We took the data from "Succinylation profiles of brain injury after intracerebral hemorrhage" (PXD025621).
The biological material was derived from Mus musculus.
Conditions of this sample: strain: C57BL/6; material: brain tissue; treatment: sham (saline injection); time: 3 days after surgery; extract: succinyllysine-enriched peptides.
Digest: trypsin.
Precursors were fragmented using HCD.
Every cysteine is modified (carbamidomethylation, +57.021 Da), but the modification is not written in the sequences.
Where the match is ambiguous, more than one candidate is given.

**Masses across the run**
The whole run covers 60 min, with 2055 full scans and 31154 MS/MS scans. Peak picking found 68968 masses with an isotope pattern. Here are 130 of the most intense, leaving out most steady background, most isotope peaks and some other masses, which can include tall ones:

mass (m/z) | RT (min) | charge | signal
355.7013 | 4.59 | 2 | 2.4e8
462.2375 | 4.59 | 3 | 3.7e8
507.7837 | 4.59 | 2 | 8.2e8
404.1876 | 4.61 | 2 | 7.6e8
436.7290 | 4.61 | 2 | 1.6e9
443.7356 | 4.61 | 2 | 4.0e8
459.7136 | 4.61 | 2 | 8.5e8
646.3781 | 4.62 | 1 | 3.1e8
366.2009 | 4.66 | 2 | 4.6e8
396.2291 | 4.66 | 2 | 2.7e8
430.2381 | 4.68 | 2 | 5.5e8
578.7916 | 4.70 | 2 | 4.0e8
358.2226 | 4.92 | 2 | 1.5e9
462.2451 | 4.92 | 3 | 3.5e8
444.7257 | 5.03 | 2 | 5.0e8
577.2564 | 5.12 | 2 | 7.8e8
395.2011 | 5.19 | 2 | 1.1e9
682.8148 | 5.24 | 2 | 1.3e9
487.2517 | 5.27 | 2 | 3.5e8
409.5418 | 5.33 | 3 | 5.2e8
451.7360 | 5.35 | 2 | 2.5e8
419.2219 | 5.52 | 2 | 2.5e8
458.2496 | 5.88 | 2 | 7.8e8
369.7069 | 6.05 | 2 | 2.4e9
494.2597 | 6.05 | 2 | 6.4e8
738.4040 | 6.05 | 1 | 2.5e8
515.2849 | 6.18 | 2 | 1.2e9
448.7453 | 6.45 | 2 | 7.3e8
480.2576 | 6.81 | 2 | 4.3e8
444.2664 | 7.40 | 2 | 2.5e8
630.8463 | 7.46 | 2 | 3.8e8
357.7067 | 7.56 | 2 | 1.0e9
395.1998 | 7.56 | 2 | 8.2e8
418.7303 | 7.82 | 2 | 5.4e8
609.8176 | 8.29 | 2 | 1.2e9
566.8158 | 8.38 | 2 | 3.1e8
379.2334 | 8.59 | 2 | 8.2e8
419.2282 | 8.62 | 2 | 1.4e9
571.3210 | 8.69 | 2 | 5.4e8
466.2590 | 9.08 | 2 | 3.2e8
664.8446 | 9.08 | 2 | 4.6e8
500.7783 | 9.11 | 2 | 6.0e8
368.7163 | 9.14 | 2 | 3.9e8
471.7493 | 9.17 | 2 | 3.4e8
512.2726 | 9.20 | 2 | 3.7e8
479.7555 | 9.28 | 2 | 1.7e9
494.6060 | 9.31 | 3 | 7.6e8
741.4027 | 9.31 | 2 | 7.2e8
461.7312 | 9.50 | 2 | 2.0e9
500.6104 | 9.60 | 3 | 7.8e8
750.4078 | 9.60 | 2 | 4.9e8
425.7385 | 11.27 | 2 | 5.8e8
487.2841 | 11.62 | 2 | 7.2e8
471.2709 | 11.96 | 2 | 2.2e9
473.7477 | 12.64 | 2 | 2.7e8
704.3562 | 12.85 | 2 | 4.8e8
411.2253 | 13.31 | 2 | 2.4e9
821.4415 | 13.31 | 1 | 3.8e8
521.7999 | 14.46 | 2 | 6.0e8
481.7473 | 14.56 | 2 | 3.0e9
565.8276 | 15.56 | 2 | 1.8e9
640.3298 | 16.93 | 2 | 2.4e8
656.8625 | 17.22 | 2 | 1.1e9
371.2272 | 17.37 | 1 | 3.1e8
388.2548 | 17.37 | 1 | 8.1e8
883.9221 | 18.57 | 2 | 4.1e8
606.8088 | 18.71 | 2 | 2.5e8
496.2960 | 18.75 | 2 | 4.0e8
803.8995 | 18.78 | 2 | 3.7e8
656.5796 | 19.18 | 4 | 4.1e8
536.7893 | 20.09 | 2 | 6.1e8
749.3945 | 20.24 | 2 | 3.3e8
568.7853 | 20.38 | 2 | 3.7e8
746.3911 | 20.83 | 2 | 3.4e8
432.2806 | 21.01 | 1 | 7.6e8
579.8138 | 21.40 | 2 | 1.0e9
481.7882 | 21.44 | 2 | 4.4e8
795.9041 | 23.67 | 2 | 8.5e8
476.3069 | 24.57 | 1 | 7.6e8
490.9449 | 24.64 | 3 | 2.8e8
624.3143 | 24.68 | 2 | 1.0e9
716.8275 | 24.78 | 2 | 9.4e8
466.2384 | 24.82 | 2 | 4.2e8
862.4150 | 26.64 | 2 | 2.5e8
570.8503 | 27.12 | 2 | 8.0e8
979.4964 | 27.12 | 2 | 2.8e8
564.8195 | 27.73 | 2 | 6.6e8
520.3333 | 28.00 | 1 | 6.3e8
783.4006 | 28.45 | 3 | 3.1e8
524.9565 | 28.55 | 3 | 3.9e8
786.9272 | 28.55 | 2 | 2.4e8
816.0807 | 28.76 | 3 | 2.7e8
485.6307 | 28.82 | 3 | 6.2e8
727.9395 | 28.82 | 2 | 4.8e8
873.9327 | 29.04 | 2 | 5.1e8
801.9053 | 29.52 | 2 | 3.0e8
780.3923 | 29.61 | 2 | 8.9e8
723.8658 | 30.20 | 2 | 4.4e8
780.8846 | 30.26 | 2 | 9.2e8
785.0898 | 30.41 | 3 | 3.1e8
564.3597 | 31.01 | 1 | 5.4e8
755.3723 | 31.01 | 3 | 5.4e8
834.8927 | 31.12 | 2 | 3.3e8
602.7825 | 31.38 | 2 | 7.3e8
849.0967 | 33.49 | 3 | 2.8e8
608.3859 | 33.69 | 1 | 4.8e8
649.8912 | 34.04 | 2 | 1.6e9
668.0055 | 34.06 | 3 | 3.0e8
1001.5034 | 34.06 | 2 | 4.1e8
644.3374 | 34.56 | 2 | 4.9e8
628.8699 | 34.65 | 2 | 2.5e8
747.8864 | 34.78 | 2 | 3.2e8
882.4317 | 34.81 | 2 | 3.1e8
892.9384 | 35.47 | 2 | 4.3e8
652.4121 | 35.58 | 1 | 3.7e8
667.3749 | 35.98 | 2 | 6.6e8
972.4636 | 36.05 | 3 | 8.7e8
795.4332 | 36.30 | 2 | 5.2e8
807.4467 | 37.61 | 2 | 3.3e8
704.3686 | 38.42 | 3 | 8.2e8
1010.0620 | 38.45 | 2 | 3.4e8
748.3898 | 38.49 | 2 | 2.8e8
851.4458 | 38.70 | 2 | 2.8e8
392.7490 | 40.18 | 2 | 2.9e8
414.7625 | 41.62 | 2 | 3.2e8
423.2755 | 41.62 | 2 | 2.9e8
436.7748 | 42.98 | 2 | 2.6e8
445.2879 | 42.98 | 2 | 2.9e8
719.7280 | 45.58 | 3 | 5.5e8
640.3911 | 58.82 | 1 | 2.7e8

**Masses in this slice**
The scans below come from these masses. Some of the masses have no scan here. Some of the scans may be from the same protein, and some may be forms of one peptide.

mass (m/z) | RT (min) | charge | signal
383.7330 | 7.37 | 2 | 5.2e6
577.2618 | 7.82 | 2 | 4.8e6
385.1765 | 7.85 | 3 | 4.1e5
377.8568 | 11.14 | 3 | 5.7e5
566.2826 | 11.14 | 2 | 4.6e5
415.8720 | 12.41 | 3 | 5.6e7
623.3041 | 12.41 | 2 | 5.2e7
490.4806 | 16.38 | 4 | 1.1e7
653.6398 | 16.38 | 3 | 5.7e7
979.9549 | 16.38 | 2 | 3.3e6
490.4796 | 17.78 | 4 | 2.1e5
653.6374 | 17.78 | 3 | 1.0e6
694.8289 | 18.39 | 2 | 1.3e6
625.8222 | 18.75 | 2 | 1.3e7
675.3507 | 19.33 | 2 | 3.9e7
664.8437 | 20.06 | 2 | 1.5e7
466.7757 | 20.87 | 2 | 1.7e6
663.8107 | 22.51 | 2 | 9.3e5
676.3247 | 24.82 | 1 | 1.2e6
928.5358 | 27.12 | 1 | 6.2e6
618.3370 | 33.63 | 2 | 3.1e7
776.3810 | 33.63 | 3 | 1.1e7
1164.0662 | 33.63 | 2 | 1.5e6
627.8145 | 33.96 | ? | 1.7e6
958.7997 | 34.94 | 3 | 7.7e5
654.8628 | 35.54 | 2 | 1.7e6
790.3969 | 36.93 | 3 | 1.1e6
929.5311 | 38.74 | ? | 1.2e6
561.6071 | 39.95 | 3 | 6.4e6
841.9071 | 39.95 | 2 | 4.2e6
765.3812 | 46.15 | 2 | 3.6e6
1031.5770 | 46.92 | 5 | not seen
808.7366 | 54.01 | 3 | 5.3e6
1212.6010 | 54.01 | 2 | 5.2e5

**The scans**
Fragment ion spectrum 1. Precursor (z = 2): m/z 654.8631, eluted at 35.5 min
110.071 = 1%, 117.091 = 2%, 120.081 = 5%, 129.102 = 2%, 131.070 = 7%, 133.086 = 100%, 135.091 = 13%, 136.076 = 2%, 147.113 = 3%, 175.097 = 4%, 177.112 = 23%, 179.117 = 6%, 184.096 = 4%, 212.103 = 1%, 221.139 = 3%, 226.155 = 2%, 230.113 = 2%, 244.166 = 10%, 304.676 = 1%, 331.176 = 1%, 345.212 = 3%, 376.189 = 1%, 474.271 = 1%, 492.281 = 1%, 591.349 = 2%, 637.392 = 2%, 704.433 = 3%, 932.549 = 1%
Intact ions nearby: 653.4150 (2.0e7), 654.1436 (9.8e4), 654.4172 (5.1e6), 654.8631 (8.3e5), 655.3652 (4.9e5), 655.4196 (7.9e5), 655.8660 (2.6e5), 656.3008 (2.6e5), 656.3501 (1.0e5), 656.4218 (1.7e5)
Fragment ions: 147.113 -> y1 | 244.166 -> y2 | 345.212 -> y3 | 492.281 -> y4 | 591.349 -> y5 | 704.433 -> y6 | 932.549 -> y7 | 230.113 -> b3 | 129.102 -> y1-H2O | 226.155 -> y2-H2O | 474.271 -> y4-H2O | 212.103 -> b3-H2O | 120.081 -> imm. F
Shortlist:
* AGTFK[Succinyl]LVFTPK (confident)

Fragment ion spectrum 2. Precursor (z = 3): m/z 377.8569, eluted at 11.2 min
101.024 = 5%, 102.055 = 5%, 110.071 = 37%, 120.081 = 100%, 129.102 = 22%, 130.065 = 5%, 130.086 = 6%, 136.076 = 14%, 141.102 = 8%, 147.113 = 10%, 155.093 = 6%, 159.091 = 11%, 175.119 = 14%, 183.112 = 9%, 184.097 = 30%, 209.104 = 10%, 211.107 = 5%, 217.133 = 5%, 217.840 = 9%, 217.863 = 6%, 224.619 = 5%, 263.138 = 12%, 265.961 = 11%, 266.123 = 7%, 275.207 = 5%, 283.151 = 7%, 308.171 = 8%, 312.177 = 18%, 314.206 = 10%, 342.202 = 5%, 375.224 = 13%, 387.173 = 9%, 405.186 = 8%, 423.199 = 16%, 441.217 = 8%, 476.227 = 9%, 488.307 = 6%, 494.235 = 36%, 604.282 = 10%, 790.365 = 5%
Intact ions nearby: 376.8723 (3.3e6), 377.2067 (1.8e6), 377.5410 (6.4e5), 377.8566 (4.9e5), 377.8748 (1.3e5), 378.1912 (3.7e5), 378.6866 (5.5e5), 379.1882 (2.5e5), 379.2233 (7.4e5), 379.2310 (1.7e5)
Fragment ions: 175.119 -> y1 | 312.177 -> y2 | 441.217 -> y3 | 604.282 -> y4 | 790.365 -> y5 | 342.202 -> b2 | 387.173 -> y5-NH3(2+) | 314.206 -> a2 | 102.055 -> imm. E | 110.071 -> imm. H | 136.076 -> imm. Y | 159.091 -> imm. W
Shortlist:
* K[Succinyl]IWYEHR (probable)

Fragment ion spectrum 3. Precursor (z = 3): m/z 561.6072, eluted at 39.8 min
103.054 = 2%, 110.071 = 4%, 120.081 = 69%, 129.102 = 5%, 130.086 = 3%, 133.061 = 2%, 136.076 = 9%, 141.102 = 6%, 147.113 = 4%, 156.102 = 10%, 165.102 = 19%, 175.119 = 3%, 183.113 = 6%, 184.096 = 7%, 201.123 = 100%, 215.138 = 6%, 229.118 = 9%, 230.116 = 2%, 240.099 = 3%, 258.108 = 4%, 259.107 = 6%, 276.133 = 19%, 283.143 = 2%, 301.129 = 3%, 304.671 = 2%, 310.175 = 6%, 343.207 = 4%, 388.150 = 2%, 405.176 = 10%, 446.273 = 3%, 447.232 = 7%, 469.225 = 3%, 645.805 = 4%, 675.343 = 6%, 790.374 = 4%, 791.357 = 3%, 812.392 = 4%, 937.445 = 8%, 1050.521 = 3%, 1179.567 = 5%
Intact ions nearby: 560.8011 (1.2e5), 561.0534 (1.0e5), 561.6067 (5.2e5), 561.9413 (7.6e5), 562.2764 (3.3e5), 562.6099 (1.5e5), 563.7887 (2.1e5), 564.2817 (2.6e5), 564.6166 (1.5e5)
Fragment ions: 147.113 -> y1 | 310.175 -> y2 | 447.232 -> y3 | 675.343 -> y4 | 790.374 -> y5 | 937.445 -> y6 | 469.225 -> y6(2+) | 1050.521 -> y7 | 1179.567 -> y8 | 229.118 -> b2 | 129.102 -> y1-H2O | 130.086 -> y1-NH3 | 645.805 -> y9-NH3(2+) | 201.123 -> a2 | 240.099 -> internal-QE-H2O | 258.108 -> internal-QE | 276.133 -> internal-FQ | 301.129 -> internal-HY | 405.176 -> internal-FQE | 110.071 -> imm. H | 120.081 -> imm. F | 136.076 -> imm. Y
Shortlist:
* DIFQEIFDK[Succinyl]HYK (confident)

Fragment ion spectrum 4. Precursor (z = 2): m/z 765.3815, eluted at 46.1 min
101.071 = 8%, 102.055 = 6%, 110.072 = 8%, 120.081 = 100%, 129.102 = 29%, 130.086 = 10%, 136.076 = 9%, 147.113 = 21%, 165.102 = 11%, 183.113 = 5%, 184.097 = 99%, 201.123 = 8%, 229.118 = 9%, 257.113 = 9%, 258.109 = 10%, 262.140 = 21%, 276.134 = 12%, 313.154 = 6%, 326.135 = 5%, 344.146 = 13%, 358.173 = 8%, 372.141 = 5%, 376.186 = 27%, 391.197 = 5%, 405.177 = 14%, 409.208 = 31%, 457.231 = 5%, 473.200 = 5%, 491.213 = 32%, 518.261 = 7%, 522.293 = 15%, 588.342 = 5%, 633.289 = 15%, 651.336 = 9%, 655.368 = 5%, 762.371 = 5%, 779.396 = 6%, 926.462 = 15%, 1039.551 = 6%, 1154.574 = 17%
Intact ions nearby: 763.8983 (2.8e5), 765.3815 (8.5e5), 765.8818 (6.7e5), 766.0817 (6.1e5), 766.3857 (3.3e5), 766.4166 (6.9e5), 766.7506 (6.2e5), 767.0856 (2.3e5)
Fragment ions: 147.113 -> y1 | 262.140 -> y2 | 409.208 -> y3 | 522.293 -> y4 | 651.336 -> y5 | 779.396 -> y6 | 926.462 -> y7 | 1039.551 -> y8 | 1154.574 -> y9 | 376.186 -> b2 | 491.213 -> b3 | 129.102 -> y1-H2O | 130.086 -> y1-NH3 | 391.197 -> y3-H2O | 762.371 -> y6-NH3 | 358.173 -> b2-H2O | 473.200 -> b3-H2O | 201.123 -> internal-DI-CO | 229.118 -> internal-DI | 258.109 -> internal-QE | 276.134 -> internal-FQ | 344.146 -> internal-K[Succinyl]D | 405.177 -> internal-FQE | 457.231 -> internal-K[Succinyl]DI | 518.261 -> internal-IFQE | 101.071 -> imm. Q | 102.055 -> imm. E | 120.081 -> imm. F
Shortlist:
* FK[Succinyl]DIFQEIFDK (confident)

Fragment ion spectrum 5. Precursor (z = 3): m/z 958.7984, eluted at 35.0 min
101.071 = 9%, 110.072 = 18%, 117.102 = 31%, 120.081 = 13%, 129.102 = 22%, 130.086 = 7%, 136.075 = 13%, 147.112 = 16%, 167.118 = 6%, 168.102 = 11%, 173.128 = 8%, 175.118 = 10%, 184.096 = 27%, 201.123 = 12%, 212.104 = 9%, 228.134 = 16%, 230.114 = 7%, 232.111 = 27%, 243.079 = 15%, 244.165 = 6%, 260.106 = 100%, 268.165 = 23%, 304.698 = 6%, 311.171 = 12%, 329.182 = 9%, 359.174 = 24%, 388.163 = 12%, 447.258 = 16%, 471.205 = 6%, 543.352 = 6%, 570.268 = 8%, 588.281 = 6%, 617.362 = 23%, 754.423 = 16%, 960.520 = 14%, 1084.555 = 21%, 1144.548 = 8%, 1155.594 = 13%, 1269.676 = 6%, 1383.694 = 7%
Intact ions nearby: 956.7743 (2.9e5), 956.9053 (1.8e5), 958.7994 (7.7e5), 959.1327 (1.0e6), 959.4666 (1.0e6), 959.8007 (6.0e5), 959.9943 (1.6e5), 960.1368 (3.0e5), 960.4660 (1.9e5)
Fragment ions: 147.112 -> y1 | 447.258 -> y4 | 617.362 -> y6 | 754.423 -> y7 | 1084.555 -> y10 | 1155.594 -> y11 | 1383.694 -> y13 | 260.106 -> b2 | 359.174 -> b3 | 588.281 -> b5 | 129.102 -> y1-H2O | 130.086 -> y1-NH3 | 570.268 -> b5-H2O | 232.111 -> a2 | 173.128 -> internal-TV-CO | 201.123 -> internal-TV | 212.104 -> internal-QT-H2O | 228.134 -> internal-VQ | 230.114 -> internal-QT | 311.171 -> internal-VQT-H2O | 329.182 -> internal-VQT | 388.163 -> internal-CVQ | 101.071 -> imm. Q | 110.072 -> imm. H
Shortlist:
* VCVQTVESGAMTK[Succinyl]DLAGCIHGLSNVK (probable)

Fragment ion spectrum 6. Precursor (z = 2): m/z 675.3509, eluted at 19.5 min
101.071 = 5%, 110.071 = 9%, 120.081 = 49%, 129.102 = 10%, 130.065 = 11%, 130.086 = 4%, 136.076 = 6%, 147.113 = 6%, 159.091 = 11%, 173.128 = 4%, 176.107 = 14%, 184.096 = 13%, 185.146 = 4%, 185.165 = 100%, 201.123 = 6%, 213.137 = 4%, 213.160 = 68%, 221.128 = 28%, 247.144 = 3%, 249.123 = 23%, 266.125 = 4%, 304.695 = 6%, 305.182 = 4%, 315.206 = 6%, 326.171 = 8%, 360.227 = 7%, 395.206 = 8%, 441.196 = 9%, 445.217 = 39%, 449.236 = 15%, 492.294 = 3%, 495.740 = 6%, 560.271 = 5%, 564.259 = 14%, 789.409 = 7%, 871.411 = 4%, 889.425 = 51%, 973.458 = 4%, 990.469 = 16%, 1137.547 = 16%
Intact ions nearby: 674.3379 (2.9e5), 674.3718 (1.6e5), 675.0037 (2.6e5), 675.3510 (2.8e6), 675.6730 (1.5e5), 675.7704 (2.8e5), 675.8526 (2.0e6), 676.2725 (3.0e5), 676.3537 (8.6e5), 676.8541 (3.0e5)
Fragment ions: 147.113 -> y1 | 305.182 -> y3 | 449.236 -> y5 | 564.259 -> y6 | 889.425 -> y8 | 445.217 -> y8(2+) | 990.469 -> y9 | 495.740 -> y9(2+) | 1137.547 -> y10 | 213.160 -> b2 | 360.227 -> b3 | 129.102 -> y1-H2O | 130.086 -> y1-NH3 | 201.123 -> y2-NH3 | 871.411 -> y8-H2O | 560.271 -> y10-H2O(2+) | 185.165 -> a2 | 221.128 -> internal-FT-CO | 247.144 -> internal-VF | 249.123 -> internal-FT | 326.171 -> internal-PK[Succinyl] | 441.196 -> internal-PK[Succinyl]D | 120.081 -> imm. F
Shortlist:
* LVFTPK[Succinyl]DGSSAK (confident)

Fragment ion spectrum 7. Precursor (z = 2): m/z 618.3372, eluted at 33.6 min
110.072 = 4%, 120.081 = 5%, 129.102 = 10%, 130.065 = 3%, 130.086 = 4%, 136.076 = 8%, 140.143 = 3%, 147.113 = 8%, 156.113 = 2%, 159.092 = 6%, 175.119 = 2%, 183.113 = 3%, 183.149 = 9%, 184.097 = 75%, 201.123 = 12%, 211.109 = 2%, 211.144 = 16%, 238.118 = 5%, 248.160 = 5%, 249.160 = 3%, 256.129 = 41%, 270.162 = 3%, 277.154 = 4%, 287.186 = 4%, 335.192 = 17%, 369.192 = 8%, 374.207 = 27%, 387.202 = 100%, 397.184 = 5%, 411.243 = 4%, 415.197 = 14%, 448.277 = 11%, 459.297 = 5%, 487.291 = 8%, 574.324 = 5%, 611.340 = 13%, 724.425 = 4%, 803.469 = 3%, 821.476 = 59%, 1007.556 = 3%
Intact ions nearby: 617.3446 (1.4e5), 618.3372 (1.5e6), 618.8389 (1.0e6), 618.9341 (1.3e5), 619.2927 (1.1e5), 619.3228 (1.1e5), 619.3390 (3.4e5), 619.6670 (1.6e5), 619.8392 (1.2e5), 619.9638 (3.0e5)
Fragment ions: 147.113 -> y1 | 248.160 -> y2 | 335.192 -> y3 | 448.277 -> y4 | 611.340 -> y5 | 724.425 -> y6 | 821.476 -> y7 | 411.243 -> y7(2+) | 1007.556 -> y8 | 415.197 -> b2 | 129.102 -> y1-H2O | 130.086 -> y1-NH3 | 803.469 -> y7-H2O | 397.184 -> b2-H2O | 201.123 -> a1 | 387.202 -> a2 | 183.149 -> internal-PL-CO | 211.144 -> internal-PL | 249.160 -> internal-LY-CO | 277.154 -> internal-LY | 374.207 -> internal-PLY | 487.291 -> internal-PLYL | 574.324 -> internal-PLYLS | 136.076 -> imm. Y | 159.092 -> imm. W
Shortlist:
* K[Succinyl]WPLYLSTK (confident)

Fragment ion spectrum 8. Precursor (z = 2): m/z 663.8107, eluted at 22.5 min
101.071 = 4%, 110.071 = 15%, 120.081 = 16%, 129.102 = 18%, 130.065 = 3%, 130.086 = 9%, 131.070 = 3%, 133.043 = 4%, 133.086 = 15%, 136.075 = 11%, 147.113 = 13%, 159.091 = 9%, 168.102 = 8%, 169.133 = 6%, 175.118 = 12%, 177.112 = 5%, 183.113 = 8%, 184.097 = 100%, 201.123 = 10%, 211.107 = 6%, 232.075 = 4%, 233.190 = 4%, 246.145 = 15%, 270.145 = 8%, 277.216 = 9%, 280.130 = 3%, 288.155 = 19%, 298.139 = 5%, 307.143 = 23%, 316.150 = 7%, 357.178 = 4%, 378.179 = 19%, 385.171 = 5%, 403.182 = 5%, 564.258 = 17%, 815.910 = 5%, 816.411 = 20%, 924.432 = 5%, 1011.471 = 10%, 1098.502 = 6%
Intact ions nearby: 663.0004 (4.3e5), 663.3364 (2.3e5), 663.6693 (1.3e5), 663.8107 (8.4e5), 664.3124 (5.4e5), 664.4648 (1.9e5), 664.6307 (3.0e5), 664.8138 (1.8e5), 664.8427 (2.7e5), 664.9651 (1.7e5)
Fragment ions: 147.113 -> y1 | 307.143 -> y2 | 378.179 -> y3 | 564.258 -> y4 | 924.432 -> y8 | 1011.471 -> y9 | 1098.502 -> y10 | 316.150 -> b2 | 403.182 -> b3 | 129.102 -> y1-H2O | 130.086 -> y1-NH3 | 298.139 -> b2-H2O | 385.171 -> b3-H2O | 201.123 -> a1 | 288.155 -> a2 | 120.081 -> imm. F | 133.043 -> imm. C(cam) | 159.091 -> imm. W
Shortlist:
* K[Succinyl]SSGGFVWACK (probable)

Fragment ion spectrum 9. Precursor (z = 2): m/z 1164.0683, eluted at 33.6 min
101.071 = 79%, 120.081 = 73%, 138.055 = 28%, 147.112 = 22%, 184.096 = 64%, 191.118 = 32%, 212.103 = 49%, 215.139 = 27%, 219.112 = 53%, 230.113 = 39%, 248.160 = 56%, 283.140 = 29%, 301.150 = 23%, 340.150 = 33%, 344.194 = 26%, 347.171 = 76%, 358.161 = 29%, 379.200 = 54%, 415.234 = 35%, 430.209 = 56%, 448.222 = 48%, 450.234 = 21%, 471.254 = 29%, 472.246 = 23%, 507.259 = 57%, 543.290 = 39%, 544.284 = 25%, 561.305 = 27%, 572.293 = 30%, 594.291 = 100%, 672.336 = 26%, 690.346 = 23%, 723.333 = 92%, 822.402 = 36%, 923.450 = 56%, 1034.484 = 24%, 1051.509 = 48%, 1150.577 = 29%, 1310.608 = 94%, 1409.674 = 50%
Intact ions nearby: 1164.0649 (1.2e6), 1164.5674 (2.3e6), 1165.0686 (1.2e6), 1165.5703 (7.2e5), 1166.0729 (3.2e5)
Fragment ions: 147.112 -> y1 | 248.160 -> y2 | 379.200 -> y3 | 450.234 -> y4 | 507.259 -> y5 | 594.291 -> y6 | 723.333 -> y7 | 822.402 -> y8 | 923.450 -> y9 | 1051.509 -> y10 | 1150.577 -> y11 | 1310.608 -> y12 | 1409.674 -> y13 | 219.112 -> b2 | 347.171 -> b3 | 448.222 -> b4 | 561.305 -> b5 | 690.346 -> b6 | 1034.484 -> y10-NH3 | 430.209 -> b4-H2O | 543.290 -> b5-H2O | 672.336 -> b6-H2O | 191.118 -> a2 | 212.103 -> internal-QT-H2O | 215.139 -> internal-TL | 230.113 -> internal-QT | 283.140 -> internal-AQT-H2O | 301.150 -> internal-AQT | 340.150 -> internal-EK[Succinyl]-H2O | 358.161 -> internal-EK[Succinyl] | 572.293 -> internal-TLEK[Succinyl] | 101.071 -> imm. Q | 120.081 -> imm. F
Shortlist:
* FAQTLEK[Succinyl]VCVQTVESGAMTK (confident)

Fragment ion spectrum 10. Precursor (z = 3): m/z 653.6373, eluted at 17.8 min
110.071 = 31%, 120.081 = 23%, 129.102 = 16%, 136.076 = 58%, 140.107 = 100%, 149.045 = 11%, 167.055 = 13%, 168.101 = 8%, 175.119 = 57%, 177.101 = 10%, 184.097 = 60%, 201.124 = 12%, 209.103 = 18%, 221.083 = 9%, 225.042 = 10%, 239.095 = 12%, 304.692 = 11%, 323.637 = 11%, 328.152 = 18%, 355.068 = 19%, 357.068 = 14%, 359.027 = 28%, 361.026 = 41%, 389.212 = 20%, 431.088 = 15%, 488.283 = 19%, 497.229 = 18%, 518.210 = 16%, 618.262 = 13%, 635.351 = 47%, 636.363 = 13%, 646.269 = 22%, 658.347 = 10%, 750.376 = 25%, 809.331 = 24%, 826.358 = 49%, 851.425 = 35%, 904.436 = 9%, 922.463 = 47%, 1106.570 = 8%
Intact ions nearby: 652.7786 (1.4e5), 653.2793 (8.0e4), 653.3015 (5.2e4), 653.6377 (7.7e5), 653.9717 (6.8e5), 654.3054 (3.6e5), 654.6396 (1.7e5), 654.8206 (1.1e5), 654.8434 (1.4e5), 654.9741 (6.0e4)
Fragment ions: 175.119 -> y1 | 389.212 -> y3 | 488.283 -> y4 | 635.351 -> y5 | 750.376 -> y6 | 851.425 -> y7 | 922.463 -> y8 | 209.103 -> b2 | 518.210 -> b5 | 646.269 -> b6 | 323.637 -> b6(2+) | 809.331 -> b7 | 328.152 -> b3-H2O | 110.071 -> imm. H | 120.081 -> imm. F | 136.076 -> imm. Y
Shortlist:
* HAHGDQYK[Succinyl]ATDFVVDR (confident)

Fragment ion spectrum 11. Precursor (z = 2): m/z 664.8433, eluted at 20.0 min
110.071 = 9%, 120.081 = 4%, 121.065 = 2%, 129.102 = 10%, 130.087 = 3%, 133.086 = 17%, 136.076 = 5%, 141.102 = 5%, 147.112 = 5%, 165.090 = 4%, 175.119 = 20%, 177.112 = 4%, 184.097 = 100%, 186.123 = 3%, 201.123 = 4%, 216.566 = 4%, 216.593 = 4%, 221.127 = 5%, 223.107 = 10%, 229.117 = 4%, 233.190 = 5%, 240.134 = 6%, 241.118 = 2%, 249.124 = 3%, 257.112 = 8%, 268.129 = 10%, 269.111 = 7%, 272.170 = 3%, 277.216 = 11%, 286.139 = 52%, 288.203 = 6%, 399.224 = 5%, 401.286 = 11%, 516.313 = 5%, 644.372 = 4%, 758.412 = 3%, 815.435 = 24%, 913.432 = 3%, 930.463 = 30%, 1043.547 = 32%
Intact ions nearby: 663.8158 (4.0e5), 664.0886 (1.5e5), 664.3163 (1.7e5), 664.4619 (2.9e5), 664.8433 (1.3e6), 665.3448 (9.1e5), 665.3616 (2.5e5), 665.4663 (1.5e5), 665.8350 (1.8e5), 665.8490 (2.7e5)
Fragment ions: 175.119 -> y1 | 288.203 -> y2 | 401.286 -> y3 | 516.313 -> y4 | 644.372 -> y5 | 758.412 -> y6 | 815.435 -> y7 | 930.463 -> y8 | 1043.547 -> y9 | 286.139 -> b2 | 399.224 -> b3 | 913.432 -> y8-NH3 | 268.129 -> b2-H2O | 269.111 -> b2-NH3 | 201.123 -> internal-LD-CO | 229.117 -> internal-LD
Shortlist:
* GK[Succinyl]LDGNQDLIR (confident)

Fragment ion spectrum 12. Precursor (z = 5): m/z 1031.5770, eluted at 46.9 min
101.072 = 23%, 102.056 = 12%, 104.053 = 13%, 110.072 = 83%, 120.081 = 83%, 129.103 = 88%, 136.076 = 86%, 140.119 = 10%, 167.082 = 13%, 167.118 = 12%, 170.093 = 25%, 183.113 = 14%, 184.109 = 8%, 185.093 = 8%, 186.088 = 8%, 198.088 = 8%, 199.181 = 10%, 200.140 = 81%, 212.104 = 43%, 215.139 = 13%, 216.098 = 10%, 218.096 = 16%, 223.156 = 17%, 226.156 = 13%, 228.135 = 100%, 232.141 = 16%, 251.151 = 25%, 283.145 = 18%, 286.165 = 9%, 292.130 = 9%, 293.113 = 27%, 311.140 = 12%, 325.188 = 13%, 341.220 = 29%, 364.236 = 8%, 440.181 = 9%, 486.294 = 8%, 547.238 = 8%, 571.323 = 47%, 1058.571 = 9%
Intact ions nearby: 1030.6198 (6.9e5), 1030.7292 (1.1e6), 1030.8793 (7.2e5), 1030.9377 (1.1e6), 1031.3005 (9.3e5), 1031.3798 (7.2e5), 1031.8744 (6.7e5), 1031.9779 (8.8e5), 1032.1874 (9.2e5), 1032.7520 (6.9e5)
Fragment ions: none made
Shortlist: not identified

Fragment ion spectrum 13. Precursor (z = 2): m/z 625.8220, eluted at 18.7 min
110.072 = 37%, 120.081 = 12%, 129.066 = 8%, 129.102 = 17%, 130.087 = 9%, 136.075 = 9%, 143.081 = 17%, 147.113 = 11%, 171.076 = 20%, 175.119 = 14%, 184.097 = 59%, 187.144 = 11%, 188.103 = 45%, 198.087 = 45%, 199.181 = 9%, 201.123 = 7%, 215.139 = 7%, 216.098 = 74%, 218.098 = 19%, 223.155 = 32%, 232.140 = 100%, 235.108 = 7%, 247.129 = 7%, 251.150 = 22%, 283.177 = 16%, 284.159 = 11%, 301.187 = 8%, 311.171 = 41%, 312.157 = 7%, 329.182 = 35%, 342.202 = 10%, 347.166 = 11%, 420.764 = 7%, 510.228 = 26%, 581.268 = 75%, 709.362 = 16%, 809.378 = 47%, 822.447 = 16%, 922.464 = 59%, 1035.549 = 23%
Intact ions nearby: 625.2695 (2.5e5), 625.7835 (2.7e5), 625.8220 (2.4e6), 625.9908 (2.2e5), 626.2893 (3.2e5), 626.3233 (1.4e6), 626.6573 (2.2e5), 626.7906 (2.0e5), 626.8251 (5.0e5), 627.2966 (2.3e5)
Fragment ions: 175.119 -> y1 | 232.140 -> y2 | 347.166 -> y3 | 510.228 -> y4 | 581.268 -> y5 | 809.378 -> y6 | 922.464 -> y7 | 1035.549 -> y8 | 216.098 -> b2 | 329.182 -> b3 | 198.087 -> b2-H2O | 311.171 -> b3-H2O | 312.157 -> b3-NH3 | 188.103 -> a2 | 301.187 -> a3 | 187.144 -> internal-TI-CO | 215.139 -> internal-TI | 235.108 -> internal-AY | 342.202 -> internal-LK[Succinyl] | 136.075 -> imm. Y
Shortlist:
* NTILK[Succinyl]AYDGR (confident)

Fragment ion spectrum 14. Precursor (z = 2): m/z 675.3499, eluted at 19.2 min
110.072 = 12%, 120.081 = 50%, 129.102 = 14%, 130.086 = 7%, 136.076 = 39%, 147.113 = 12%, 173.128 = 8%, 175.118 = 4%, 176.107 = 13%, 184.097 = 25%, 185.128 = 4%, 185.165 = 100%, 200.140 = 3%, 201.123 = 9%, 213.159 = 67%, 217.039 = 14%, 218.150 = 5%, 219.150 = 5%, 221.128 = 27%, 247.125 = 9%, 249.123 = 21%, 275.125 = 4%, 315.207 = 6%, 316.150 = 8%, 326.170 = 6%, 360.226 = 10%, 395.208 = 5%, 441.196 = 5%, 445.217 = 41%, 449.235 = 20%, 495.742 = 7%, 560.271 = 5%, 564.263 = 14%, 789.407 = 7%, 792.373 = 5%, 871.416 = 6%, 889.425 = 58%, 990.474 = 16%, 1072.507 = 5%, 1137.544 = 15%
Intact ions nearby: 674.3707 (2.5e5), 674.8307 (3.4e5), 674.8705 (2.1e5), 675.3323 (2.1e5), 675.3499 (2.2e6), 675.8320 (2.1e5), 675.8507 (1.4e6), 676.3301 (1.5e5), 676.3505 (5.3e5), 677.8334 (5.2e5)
Same precursor as scan 6 and at about the same time. Recurring here: that scan's y1, y5, y6, y8, y8(2+), y9, y9(2+) and y10.
Fragment ions: 147.113 -> y1 | 218.150 -> y2 | 449.235 -> y5 | 564.263 -> y6 | 792.373 -> y7 | 889.425 -> y8 | 445.217 -> y8(2+) | 990.474 -> y9 | 495.742 -> y9(2+) | 1137.544 -> y10 | 213.159 -> b2 | 360.226 -> b3 | 129.102 -> y1-H2O | 130.086 -> y1-NH3 | 200.140 -> y2-H2O | 201.123 -> y2-NH3 | 871.416 -> y8-H2O | 560.271 -> y10-H2O(2+) | 185.165 -> a2 | 221.128 -> internal-FT-CO | 249.123 -> internal-FT | 326.170 -> internal-PK[Succinyl] | 441.196 -> internal-PK[Succinyl]D | 120.081 -> imm. F
Shortlist:
* LVFTPK[Succinyl]DGSSAK (confident)

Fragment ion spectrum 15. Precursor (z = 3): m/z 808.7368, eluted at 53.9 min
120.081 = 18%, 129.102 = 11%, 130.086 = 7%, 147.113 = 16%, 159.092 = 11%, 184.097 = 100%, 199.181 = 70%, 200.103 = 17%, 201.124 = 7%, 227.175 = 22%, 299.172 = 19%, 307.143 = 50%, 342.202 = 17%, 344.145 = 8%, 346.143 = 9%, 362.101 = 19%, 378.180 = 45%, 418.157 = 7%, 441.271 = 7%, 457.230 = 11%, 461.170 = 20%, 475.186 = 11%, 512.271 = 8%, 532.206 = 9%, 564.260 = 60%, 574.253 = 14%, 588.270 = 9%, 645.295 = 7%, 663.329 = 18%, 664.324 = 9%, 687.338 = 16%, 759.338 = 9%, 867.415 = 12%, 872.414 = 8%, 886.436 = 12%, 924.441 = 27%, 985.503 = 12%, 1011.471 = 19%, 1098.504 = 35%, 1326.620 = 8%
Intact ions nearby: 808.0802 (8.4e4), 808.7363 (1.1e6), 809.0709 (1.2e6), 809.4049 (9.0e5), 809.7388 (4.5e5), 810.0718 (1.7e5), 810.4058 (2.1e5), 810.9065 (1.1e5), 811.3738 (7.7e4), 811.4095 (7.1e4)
Relative to scan 8, the neutral mass is about 1097.58 Da heavier. The peaks in common include that scan's y1, y2, y3, y4, y8, y9 and y10.
Fragment ions: 147.113 -> y1 | 307.143 -> y2 | 378.180 -> y3 | 564.260 -> y4 | 663.329 -> y5 | 867.415 -> y7 | 924.441 -> y8 | 1011.471 -> y9 | 1098.504 -> y10 | 1326.620 -> y11 | 227.175 -> b2 | 342.202 -> b3 | 457.230 -> b4 | 588.270 -> b5 | 687.338 -> b6 | 886.436 -> b8 | 985.503 -> b9 | 129.102 -> y1-H2O | 130.086 -> y1-NH3 | 199.181 -> a2 | 200.103 -> internal-AQ | 299.172 -> internal-VAQ | 344.145 -> internal-IDD | 346.143 -> internal-DMV | 362.101 -> internal-DDM | 418.157 -> internal-WAC | 441.271 -> internal-VLK[Succinyl] | 461.170 -> internal-DDMV | 475.186 -> internal-IDDM | 120.081 -> imm. F | 159.092 -> imm. W
Shortlist:
* LIDDMVAQVLK[Succinyl]SSGGFVWACK (confident)

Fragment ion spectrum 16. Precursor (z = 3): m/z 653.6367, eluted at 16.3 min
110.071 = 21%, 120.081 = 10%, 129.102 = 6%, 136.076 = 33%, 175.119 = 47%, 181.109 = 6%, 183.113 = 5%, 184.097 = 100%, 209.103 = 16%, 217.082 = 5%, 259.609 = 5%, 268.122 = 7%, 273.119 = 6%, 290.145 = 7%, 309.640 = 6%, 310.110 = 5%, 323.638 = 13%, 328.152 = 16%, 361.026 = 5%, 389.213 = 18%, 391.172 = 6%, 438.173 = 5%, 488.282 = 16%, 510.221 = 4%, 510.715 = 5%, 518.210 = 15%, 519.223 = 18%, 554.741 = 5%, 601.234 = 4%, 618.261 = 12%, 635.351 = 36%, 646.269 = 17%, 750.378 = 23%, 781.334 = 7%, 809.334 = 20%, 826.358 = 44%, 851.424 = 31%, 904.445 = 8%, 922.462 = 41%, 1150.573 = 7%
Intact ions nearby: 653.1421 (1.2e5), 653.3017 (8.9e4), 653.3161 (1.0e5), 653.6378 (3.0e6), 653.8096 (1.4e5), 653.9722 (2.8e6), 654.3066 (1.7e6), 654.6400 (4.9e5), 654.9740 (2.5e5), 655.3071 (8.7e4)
The same precursor as scan 10. Recurring here: scan 10's b7, y1, y3, y4, y5, y6, y7 and y8.
Fragment ions: 175.119 -> y1 | 290.145 -> y2 | 389.213 -> y3 | 488.282 -> y4 | 635.351 -> y5 | 750.378 -> y6 | 851.424 -> y7 | 922.462 -> y8 | 1150.573 -> y9 | 209.103 -> b2 | 518.210 -> b5 | 259.609 -> b5(2+) | 646.269 -> b6 | 323.638 -> b6(2+) | 809.334 -> b7 | 519.223 -> b8(2+) | 554.741 -> b9(2+) | 273.119 -> y2-NH3 | 904.445 -> y8-H2O | 328.152 -> b3-H2O | 510.221 -> b8-H2O(2+) | 510.715 -> b8-NH3(2+) | 181.109 -> a2 | 781.334 -> a7 | 217.082 -> internal-TD | 438.173 -> internal-HGDQ | 110.071 -> imm. H | 120.081 -> imm. F | 136.076 -> imm. Y
Shortlist:
* HAHGDQYK[Succinyl]ATDFVVDR (confident)

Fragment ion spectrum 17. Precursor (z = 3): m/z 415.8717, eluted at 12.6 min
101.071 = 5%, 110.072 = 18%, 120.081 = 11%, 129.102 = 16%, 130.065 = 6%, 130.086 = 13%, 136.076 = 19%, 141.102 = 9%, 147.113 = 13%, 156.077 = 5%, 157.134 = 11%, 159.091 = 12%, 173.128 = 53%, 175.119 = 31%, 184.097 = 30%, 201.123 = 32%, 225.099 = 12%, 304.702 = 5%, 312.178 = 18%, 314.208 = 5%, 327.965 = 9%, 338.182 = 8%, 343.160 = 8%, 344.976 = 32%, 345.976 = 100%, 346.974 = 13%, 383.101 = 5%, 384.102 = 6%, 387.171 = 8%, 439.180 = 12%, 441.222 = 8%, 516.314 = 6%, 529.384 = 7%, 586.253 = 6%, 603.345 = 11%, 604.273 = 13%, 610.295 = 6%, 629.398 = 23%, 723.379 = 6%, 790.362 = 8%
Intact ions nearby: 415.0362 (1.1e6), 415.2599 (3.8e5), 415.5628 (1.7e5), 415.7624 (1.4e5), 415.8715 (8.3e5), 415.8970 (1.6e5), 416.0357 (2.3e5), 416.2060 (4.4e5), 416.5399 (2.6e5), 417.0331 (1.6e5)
Against scan 2, this peptide measures about 114.04 Da heavier. Shared peaks include scan 2's y1, y2, y3, y4 and y5.
Fragment ions: 175.119 -> y1 | 312.178 -> y2 | 441.222 -> y3 | 604.273 -> y4 | 790.362 -> y5 | 343.160 -> b2 | 387.171 -> y5-NH3(2+) | 110.072 -> imm. H | 136.076 -> imm. Y | 159.091 -> imm. W
Shortlist:
* NK[Succinyl]IWYEHR (confident)

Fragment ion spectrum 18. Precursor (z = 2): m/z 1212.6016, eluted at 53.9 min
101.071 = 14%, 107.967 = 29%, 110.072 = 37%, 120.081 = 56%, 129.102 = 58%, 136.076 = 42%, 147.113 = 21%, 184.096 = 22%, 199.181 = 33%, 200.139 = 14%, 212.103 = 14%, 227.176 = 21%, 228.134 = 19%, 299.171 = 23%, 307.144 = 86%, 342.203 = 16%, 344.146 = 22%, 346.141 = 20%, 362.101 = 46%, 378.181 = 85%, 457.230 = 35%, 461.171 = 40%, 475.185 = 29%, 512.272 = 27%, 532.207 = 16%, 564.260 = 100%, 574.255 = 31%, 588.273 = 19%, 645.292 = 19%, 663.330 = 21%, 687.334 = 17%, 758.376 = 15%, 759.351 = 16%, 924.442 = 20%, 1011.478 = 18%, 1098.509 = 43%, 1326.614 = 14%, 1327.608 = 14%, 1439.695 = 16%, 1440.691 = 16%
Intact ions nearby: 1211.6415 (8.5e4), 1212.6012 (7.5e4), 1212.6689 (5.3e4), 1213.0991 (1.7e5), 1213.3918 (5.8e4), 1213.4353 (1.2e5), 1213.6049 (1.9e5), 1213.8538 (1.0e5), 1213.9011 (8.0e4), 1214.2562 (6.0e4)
Same neutral mass as scan 15, at another charge and at about the same time. Recurring here: that scan's y2, y3, y4, y5, y8, y9, y10 and y11.
Fragment ions: 147.113 -> y1 | 307.144 -> y2 | 378.181 -> y3 | 564.260 -> y4 | 663.330 -> y5 | 924.442 -> y8 | 1011.478 -> y9 | 1098.509 -> y10 | 1326.614 -> y11 | 1439.695 -> y12 | 227.176 -> b2 | 342.203 -> b3 | 457.230 -> b4 | 588.273 -> b5 | 687.334 -> b6 | 758.376 -> b7 | 129.102 -> y1-H2O | 199.181 -> a2 | 200.139 -> internal-QV-CO | 228.134 -> internal-QV | 299.171 -> internal-VAQ | 344.146 -> internal-IDD | 346.141 -> internal-DMV | 362.101 -> internal-DDM | 461.171 -> internal-DDMV | 475.185 -> internal-IDDM | 101.071 -> imm. Q | 120.081 -> imm. F | 1327.608 -> y11 13C | 1440.691 -> y12 13C
Shortlist:
* LIDDMVAQVLK[Succinyl]SSGGFVWACK (confident)

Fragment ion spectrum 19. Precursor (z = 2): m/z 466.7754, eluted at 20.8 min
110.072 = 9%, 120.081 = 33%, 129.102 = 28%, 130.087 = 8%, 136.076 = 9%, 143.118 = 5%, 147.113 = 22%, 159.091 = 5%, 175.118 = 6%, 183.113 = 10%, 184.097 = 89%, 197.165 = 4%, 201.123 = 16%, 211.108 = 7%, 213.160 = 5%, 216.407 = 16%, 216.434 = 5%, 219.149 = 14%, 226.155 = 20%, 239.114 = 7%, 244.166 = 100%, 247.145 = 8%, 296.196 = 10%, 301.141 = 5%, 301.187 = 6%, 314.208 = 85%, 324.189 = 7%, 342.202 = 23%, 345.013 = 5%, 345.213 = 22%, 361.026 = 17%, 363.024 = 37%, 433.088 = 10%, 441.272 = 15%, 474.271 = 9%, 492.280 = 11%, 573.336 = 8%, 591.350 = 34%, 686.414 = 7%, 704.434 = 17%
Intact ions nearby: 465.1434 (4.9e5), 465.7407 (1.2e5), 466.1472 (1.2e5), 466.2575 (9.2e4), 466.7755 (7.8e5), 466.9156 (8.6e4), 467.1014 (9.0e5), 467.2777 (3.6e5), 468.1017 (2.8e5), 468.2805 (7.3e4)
Relative to scan 1, this peptide measures about 376.18 Da lighter. The peaks in common include that scan's y1, y2, y3, y4, y5 and y6.
Fragment ions: 147.113 -> y1 | 244.166 -> y2 | 345.213 -> y3 | 492.280 -> y4 | 591.350 -> y5 | 704.434 -> y6 | 342.202 -> b2 | 441.272 -> b3 | 129.102 -> y1-H2O | 130.087 -> y1-NH3 | 226.155 -> y2-H2O | 474.271 -> y4-H2O | 573.336 -> y5-H2O | 324.189 -> b2-H2O | 201.123 -> a1 | 314.208 -> a2 | 213.160 -> internal-LV | 219.149 -> internal-VF-CO | 247.145 -> internal-VF | 120.081 -> imm. F
Shortlist:
* K[Succinyl]LVFTPK (probable)

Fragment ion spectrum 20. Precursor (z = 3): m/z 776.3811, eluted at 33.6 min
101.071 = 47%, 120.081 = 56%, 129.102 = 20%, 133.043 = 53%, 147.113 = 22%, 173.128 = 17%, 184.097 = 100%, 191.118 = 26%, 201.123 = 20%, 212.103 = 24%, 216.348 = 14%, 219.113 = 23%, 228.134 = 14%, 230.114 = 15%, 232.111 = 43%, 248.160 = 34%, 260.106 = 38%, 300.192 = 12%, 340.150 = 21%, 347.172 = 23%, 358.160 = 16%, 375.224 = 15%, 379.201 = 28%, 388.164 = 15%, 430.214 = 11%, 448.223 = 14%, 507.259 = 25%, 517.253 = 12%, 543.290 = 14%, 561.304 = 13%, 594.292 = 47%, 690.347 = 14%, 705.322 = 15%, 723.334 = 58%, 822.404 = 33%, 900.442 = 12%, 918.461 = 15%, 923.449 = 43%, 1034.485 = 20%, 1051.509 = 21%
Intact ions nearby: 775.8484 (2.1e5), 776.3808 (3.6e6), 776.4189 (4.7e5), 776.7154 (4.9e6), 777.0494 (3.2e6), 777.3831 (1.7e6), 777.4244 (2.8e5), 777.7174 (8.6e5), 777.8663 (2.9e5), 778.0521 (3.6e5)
The same neutral mass as scan 9, in a different charge state and at about the same time. The peaks in common include that scan's y2, y3, y5, y6, y7, y8, y9 and y10.
Fragment ions: 147.113 -> y1 | 248.160 -> y2 | 379.201 -> y3 | 507.259 -> y5 | 594.292 -> y6 | 723.334 -> y7 | 822.404 -> y8 | 923.449 -> y9 | 1051.509 -> y10 | 219.113 -> b2 | 347.172 -> b3 | 448.223 -> b4 | 561.304 -> b5 | 690.347 -> b6 | 918.461 -> b7 | 129.102 -> y1-H2O | 705.322 -> y7-H2O | 1034.485 -> y10-NH3 | 517.253 -> y10-H2O(2+) | 543.290 -> b5-H2O | 900.442 -> b7-H2O | 191.118 -> a2 | 173.128 -> internal-TV-CO | 201.123 -> internal-TV | 212.103 -> internal-QT-H2O | 228.134 -> internal-VQ | 230.114 -> internal-QT | 232.111 -> internal-VC-CO | 260.106 -> internal-VC | 340.150 -> internal-EK[Succinyl]-H2O | 358.160 -> internal-EK[Succinyl] | 388.164 -> internal-CVQ | 101.071 -> imm. Q | 120.081 -> imm. F | 133.043 -> imm. C(cam)
Shortlist:
* FAQTLEK[Succinyl]VCVQTVESGAMTK (confident)

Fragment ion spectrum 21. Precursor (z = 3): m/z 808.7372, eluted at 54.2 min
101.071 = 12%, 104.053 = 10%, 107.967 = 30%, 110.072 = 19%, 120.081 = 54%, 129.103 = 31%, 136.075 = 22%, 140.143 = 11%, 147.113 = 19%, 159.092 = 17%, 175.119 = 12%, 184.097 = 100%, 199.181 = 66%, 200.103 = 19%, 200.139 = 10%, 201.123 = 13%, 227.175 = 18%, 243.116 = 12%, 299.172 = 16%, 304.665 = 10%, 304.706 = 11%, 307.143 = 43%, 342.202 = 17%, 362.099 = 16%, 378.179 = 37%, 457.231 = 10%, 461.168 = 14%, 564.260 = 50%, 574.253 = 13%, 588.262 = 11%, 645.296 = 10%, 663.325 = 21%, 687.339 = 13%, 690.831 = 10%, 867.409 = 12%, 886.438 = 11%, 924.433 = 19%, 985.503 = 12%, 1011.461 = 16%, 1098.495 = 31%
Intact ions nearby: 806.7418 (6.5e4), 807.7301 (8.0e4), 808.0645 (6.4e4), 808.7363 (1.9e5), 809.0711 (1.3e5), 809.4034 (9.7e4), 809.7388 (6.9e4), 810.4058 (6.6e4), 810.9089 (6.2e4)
The same neutral mass as scan 18, in a different charge state and at about the same time. Shared peaks include that scan's y1, y2, y3, y4, y5, y8, y9 and y10.
Fragment ions: 147.113 -> y1 | 307.143 -> y2 | 378.179 -> y3 | 564.260 -> y4 | 663.325 -> y5 | 867.409 -> y7 | 924.433 -> y8 | 1011.461 -> y9 | 1098.495 -> y10 | 227.175 -> b2 | 342.202 -> b3 | 457.231 -> b4 | 588.262 -> b5 | 687.339 -> b6 | 886.438 -> b8 | 985.503 -> b9 | 129.103 -> y1-H2O | 199.181 -> a2 | 200.103 -> internal-AQ | 299.172 -> internal-VAQ | 362.099 -> internal-DDM | 461.168 -> internal-DDMV | 101.071 -> imm. Q | 104.053 -> imm. M | 120.081 -> imm. F | 159.092 -> imm. W
Shortlist:
* LIDDMVAQVLK[Succinyl]SSGGFVWACK (confident)

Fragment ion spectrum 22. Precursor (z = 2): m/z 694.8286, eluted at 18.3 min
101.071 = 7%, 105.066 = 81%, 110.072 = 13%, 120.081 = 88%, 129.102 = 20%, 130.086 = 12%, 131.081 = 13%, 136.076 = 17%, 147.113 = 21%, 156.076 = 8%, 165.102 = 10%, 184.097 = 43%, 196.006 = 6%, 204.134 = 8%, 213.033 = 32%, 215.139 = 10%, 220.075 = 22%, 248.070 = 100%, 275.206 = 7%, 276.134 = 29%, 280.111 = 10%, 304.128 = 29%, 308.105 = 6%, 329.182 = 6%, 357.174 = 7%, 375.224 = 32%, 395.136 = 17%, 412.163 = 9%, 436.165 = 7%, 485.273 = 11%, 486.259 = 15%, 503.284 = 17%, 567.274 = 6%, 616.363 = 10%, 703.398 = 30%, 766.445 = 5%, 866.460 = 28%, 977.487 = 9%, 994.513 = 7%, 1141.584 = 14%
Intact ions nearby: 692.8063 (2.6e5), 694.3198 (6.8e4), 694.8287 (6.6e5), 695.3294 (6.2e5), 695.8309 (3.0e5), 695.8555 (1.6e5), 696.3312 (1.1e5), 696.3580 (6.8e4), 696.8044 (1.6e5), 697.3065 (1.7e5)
Fragment ions: 147.113 -> y1 | 375.224 -> y2 | 503.284 -> y3 | 616.363 -> y4 | 703.398 -> y5 | 866.460 -> y6 | 994.513 -> y7 | 1141.584 -> y8 | 248.070 -> b2 | 395.136 -> b3 | 129.102 -> y1-H2O | 130.086 -> y1-NH3 | 485.273 -> y3-H2O | 486.259 -> y3-NH3 | 977.487 -> y7-NH3 | 220.075 -> a2 | 276.134 -> internal-FQ | 280.111 -> internal-CF-CO | 308.105 -> internal-CF | 329.182 -> internal-SIQ | 357.174 -> internal-QK[Succinyl] | 436.165 -> internal-CFQ | 101.071 -> imm. Q | 120.081 -> imm. F | 136.076 -> imm. Y
Shortlist:
* SCFQYSIQK[Succinyl]K (probable)

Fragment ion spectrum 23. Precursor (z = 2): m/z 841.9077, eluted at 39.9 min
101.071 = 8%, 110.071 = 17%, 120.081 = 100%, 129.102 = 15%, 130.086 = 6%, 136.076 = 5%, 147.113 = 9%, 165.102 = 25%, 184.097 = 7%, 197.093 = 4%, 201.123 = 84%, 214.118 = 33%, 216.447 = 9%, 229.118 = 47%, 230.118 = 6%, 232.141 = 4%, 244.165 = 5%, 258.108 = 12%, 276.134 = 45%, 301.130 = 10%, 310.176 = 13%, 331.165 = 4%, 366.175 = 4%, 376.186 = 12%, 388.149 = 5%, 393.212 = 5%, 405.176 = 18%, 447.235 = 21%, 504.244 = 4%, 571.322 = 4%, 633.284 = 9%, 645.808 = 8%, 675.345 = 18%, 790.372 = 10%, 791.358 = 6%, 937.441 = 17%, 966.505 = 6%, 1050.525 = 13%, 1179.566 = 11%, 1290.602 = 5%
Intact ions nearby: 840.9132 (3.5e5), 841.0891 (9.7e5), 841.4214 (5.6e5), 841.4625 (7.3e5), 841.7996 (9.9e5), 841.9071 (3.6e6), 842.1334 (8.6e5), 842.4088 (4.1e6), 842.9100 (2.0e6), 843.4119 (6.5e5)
The same neutral mass as scan 3, in a different charge state and at about the same time. The peaks in common include that scan's y1, y2, y3, y4, y5, y6, y7 and y8.
Fragment ions: 147.113 -> y1 | 310.176 -> y2 | 447.235 -> y3 | 675.345 -> y4 | 790.372 -> y5 | 937.441 -> y6 | 1050.525 -> y7 | 1179.566 -> y8 | 229.118 -> b2 | 376.186 -> b3 | 504.244 -> b4 | 633.284 -> b5 | 129.102 -> y1-H2O | 130.086 -> y1-NH3 | 1290.602 -> y9-NH3 | 645.808 -> y9-NH3(2+) | 201.123 -> a2 | 258.108 -> internal-QE | 276.134 -> internal-FQ | 301.130 -> internal-HY | 366.175 -> internal-K[Succinyl]H | 405.176 -> internal-FQE | 101.071 -> imm. Q | 110.071 -> imm. H | 120.081 -> imm. F | 136.076 -> imm. Y | 230.118 -> b2 13C
Shortlist:
* DIFQEIFDK[Succinyl]HYK (confident)

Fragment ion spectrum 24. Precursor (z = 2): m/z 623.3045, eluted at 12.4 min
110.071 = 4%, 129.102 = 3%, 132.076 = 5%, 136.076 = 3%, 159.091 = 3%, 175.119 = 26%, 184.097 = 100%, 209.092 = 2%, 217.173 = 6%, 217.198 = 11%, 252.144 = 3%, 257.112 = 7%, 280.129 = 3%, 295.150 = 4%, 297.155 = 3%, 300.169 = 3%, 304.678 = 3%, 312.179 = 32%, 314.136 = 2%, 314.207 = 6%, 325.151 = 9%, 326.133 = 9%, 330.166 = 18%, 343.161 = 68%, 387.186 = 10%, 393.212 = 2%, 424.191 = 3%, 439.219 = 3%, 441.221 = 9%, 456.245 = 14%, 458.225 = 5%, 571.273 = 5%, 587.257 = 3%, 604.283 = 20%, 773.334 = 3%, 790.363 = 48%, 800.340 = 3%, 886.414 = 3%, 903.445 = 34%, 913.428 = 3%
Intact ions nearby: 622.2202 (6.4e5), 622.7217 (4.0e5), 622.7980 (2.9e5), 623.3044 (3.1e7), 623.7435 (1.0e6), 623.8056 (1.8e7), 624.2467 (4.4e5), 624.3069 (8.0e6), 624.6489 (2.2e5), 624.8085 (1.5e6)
The same neutral mass as scan 17, in a different charge state and at about the same time. The peaks in common include that scan's b2, y1, y2, y3, y4 and y5.
Fragment ions: 175.119 -> y1 | 312.179 -> y2 | 441.221 -> y3 | 604.283 -> y4 | 790.363 -> y5 | 903.445 -> y6 | 343.161 -> b2 | 456.245 -> b3 | 295.150 -> y2-NH3 | 424.191 -> y3-NH3 | 587.257 -> y4-NH3 | 773.334 -> y5-NH3 | 886.414 -> y6-NH3 | 325.151 -> b2-H2O | 326.133 -> b2-NH3 | 439.219 -> b3-NH3 | 300.169 -> internal-IW | 110.071 -> imm. H | 136.076 -> imm. Y | 159.091 -> imm. W
Shortlist:
* NK[Succinyl]IWYEHR (confident)

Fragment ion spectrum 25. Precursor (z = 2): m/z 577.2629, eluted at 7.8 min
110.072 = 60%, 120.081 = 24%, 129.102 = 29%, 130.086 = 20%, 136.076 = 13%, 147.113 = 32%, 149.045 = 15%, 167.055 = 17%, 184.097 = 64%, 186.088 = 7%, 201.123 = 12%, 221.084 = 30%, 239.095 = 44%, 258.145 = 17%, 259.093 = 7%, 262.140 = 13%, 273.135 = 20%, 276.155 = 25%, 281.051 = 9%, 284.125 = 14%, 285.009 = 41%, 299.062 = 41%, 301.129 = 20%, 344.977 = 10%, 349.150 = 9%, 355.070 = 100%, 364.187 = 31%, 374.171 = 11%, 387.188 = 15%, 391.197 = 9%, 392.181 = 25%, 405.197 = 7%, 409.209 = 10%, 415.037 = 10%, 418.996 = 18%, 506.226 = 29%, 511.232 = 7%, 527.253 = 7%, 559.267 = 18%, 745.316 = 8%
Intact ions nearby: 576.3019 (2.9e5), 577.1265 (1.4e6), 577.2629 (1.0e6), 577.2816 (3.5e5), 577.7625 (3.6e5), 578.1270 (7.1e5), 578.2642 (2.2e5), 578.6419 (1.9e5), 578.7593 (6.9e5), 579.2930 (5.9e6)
Fragment ions: 147.113 -> y1 | 262.140 -> y2 | 409.209 -> y3 | 301.129 -> b2 | 745.316 -> b5 | 129.102 -> y1-H2O | 130.086 -> y1-NH3 | 391.197 -> y3-H2O | 392.181 -> y3-NH3 | 506.226 -> y4-H2O | 511.232 -> b3-H2O | 273.135 -> a2 | 110.072 -> imm. H | 120.081 -> imm. F | 136.076 -> imm. Y
Shortlist:
* HYK[Succinyl]TDFDK (confident)

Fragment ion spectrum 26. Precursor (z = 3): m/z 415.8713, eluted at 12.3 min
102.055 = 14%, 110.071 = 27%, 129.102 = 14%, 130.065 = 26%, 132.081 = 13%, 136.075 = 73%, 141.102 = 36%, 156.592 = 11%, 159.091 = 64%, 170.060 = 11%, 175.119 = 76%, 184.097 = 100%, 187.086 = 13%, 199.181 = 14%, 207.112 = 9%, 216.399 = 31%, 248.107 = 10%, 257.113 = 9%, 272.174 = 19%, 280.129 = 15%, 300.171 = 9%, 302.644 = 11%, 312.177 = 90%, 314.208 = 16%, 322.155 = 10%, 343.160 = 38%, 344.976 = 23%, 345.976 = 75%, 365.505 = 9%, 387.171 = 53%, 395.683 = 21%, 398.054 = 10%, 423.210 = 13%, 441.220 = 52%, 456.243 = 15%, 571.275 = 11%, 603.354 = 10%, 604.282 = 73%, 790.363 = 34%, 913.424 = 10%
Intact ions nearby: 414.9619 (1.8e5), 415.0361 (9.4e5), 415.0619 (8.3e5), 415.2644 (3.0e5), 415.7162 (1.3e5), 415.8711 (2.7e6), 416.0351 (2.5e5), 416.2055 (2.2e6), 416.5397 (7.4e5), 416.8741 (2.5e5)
The same precursor as scan 17 and at about the same time. Shared peaks include scan 17's b2, y1, y2, y3, y4 and y5.
Fragment ions: 175.119 -> y1 | 312.177 -> y2 | 156.592 -> y2(2+) | 441.220 -> y3 | 604.282 -> y4 | 302.644 -> y4(2+) | 790.363 -> y5 | 395.683 -> y5(2+) | 343.160 -> b2 | 456.243 -> b3 | 423.210 -> y3-H2O | 387.171 -> y5-NH3(2+) | 272.174 -> internal-IW-CO | 300.171 -> internal-IW | 102.055 -> imm. E | 110.071 -> imm. H | 136.075 -> imm. Y | 159.091 -> imm. W
Shortlist:
* NK[Succinyl]IWYEHR (confident)

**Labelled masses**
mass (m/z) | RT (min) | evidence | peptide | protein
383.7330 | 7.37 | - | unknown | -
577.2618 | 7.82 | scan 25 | HYK[Succinyl]TDFDK | Idh2
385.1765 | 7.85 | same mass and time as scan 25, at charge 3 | HYK[Succinyl]TDFDK | Idh2
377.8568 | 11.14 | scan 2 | K[Succinyl]IWYEHR | Idh2
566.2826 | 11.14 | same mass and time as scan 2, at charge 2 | K[Succinyl]IWYEHR | Idh2
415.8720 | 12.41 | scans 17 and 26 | NK[Succinyl]IWYEHR | Idh2
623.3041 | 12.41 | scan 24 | NK[Succinyl]IWYEHR | Idh2
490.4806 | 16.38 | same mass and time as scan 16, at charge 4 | HAHGDQYK[Succinyl]ATDFVVDR | Idh2
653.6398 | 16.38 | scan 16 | HAHGDQYK[Succinyl]ATDFVVDR | Idh2
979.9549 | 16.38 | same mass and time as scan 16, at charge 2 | HAHGDQYK[Succinyl]ATDFVVDR | Idh2
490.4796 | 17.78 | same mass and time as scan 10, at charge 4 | HAHGDQYK[Succinyl]ATDFVVDR | Idh2
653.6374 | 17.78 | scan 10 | HAHGDQYK[Succinyl]ATDFVVDR | Idh2
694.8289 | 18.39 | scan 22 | SCFQYSIQK[Succinyl]K | Idh2
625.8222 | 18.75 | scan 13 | NTILK[Succinyl]AYDGR | Idh2
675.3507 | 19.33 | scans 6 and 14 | LVFTPK[Succinyl]DGSSAK | Idh2
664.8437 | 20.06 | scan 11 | GK[Succinyl]LDGNQDLIR | Idh2
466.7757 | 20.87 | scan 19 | K[Succinyl]LVFTPK | Idh2
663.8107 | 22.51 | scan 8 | K[Succinyl]SSGGFVWACK | Idh2
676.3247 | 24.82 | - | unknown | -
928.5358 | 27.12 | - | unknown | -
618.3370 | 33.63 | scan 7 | K[Succinyl]WPLYLSTK | Idh2
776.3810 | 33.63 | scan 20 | FAQTLEK[Succinyl]VCVQTVESGAMTK | Idh2
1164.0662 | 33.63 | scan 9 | FAQTLEK[Succinyl]VCVQTVESGAMTK | Idh2
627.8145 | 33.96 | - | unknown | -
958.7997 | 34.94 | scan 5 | VCVQTVESGAMTK[Succinyl]DLAGCIHGLSNVK | Idh2
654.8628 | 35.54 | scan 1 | AGTFK[Succinyl]LVFTPK | Idh2
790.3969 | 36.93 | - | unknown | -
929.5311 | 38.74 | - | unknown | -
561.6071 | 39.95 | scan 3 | DIFQEIFDK[Succinyl]HYK | Idh2
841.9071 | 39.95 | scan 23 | DIFQEIFDK[Succinyl]HYK | Idh2
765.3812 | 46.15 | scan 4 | FK[Succinyl]DIFQEIFDK | Idh2
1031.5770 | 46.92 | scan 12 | unknown | -
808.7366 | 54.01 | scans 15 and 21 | LIDDMVAQVLK[Succinyl]SSGGFVWACK | Idh2
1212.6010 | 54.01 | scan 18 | LIDDMVAQVLK[Succinyl]SSGGFVWACK | Idh2

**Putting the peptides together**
- Scans 1, 2, 3, 4, 5, 6, 7, 8, 9, 10, 11, 13, 14, 15, 16, 17, 18, 19, 20, 21, 22, 23, 24, 25 and 26: 17 peptides of Isocitrate dehydrogenase [NADP], mitochondrial (Idh2, P54071). These scans cover residues 173-205, 234-309 and 383-426 of its 452 residues.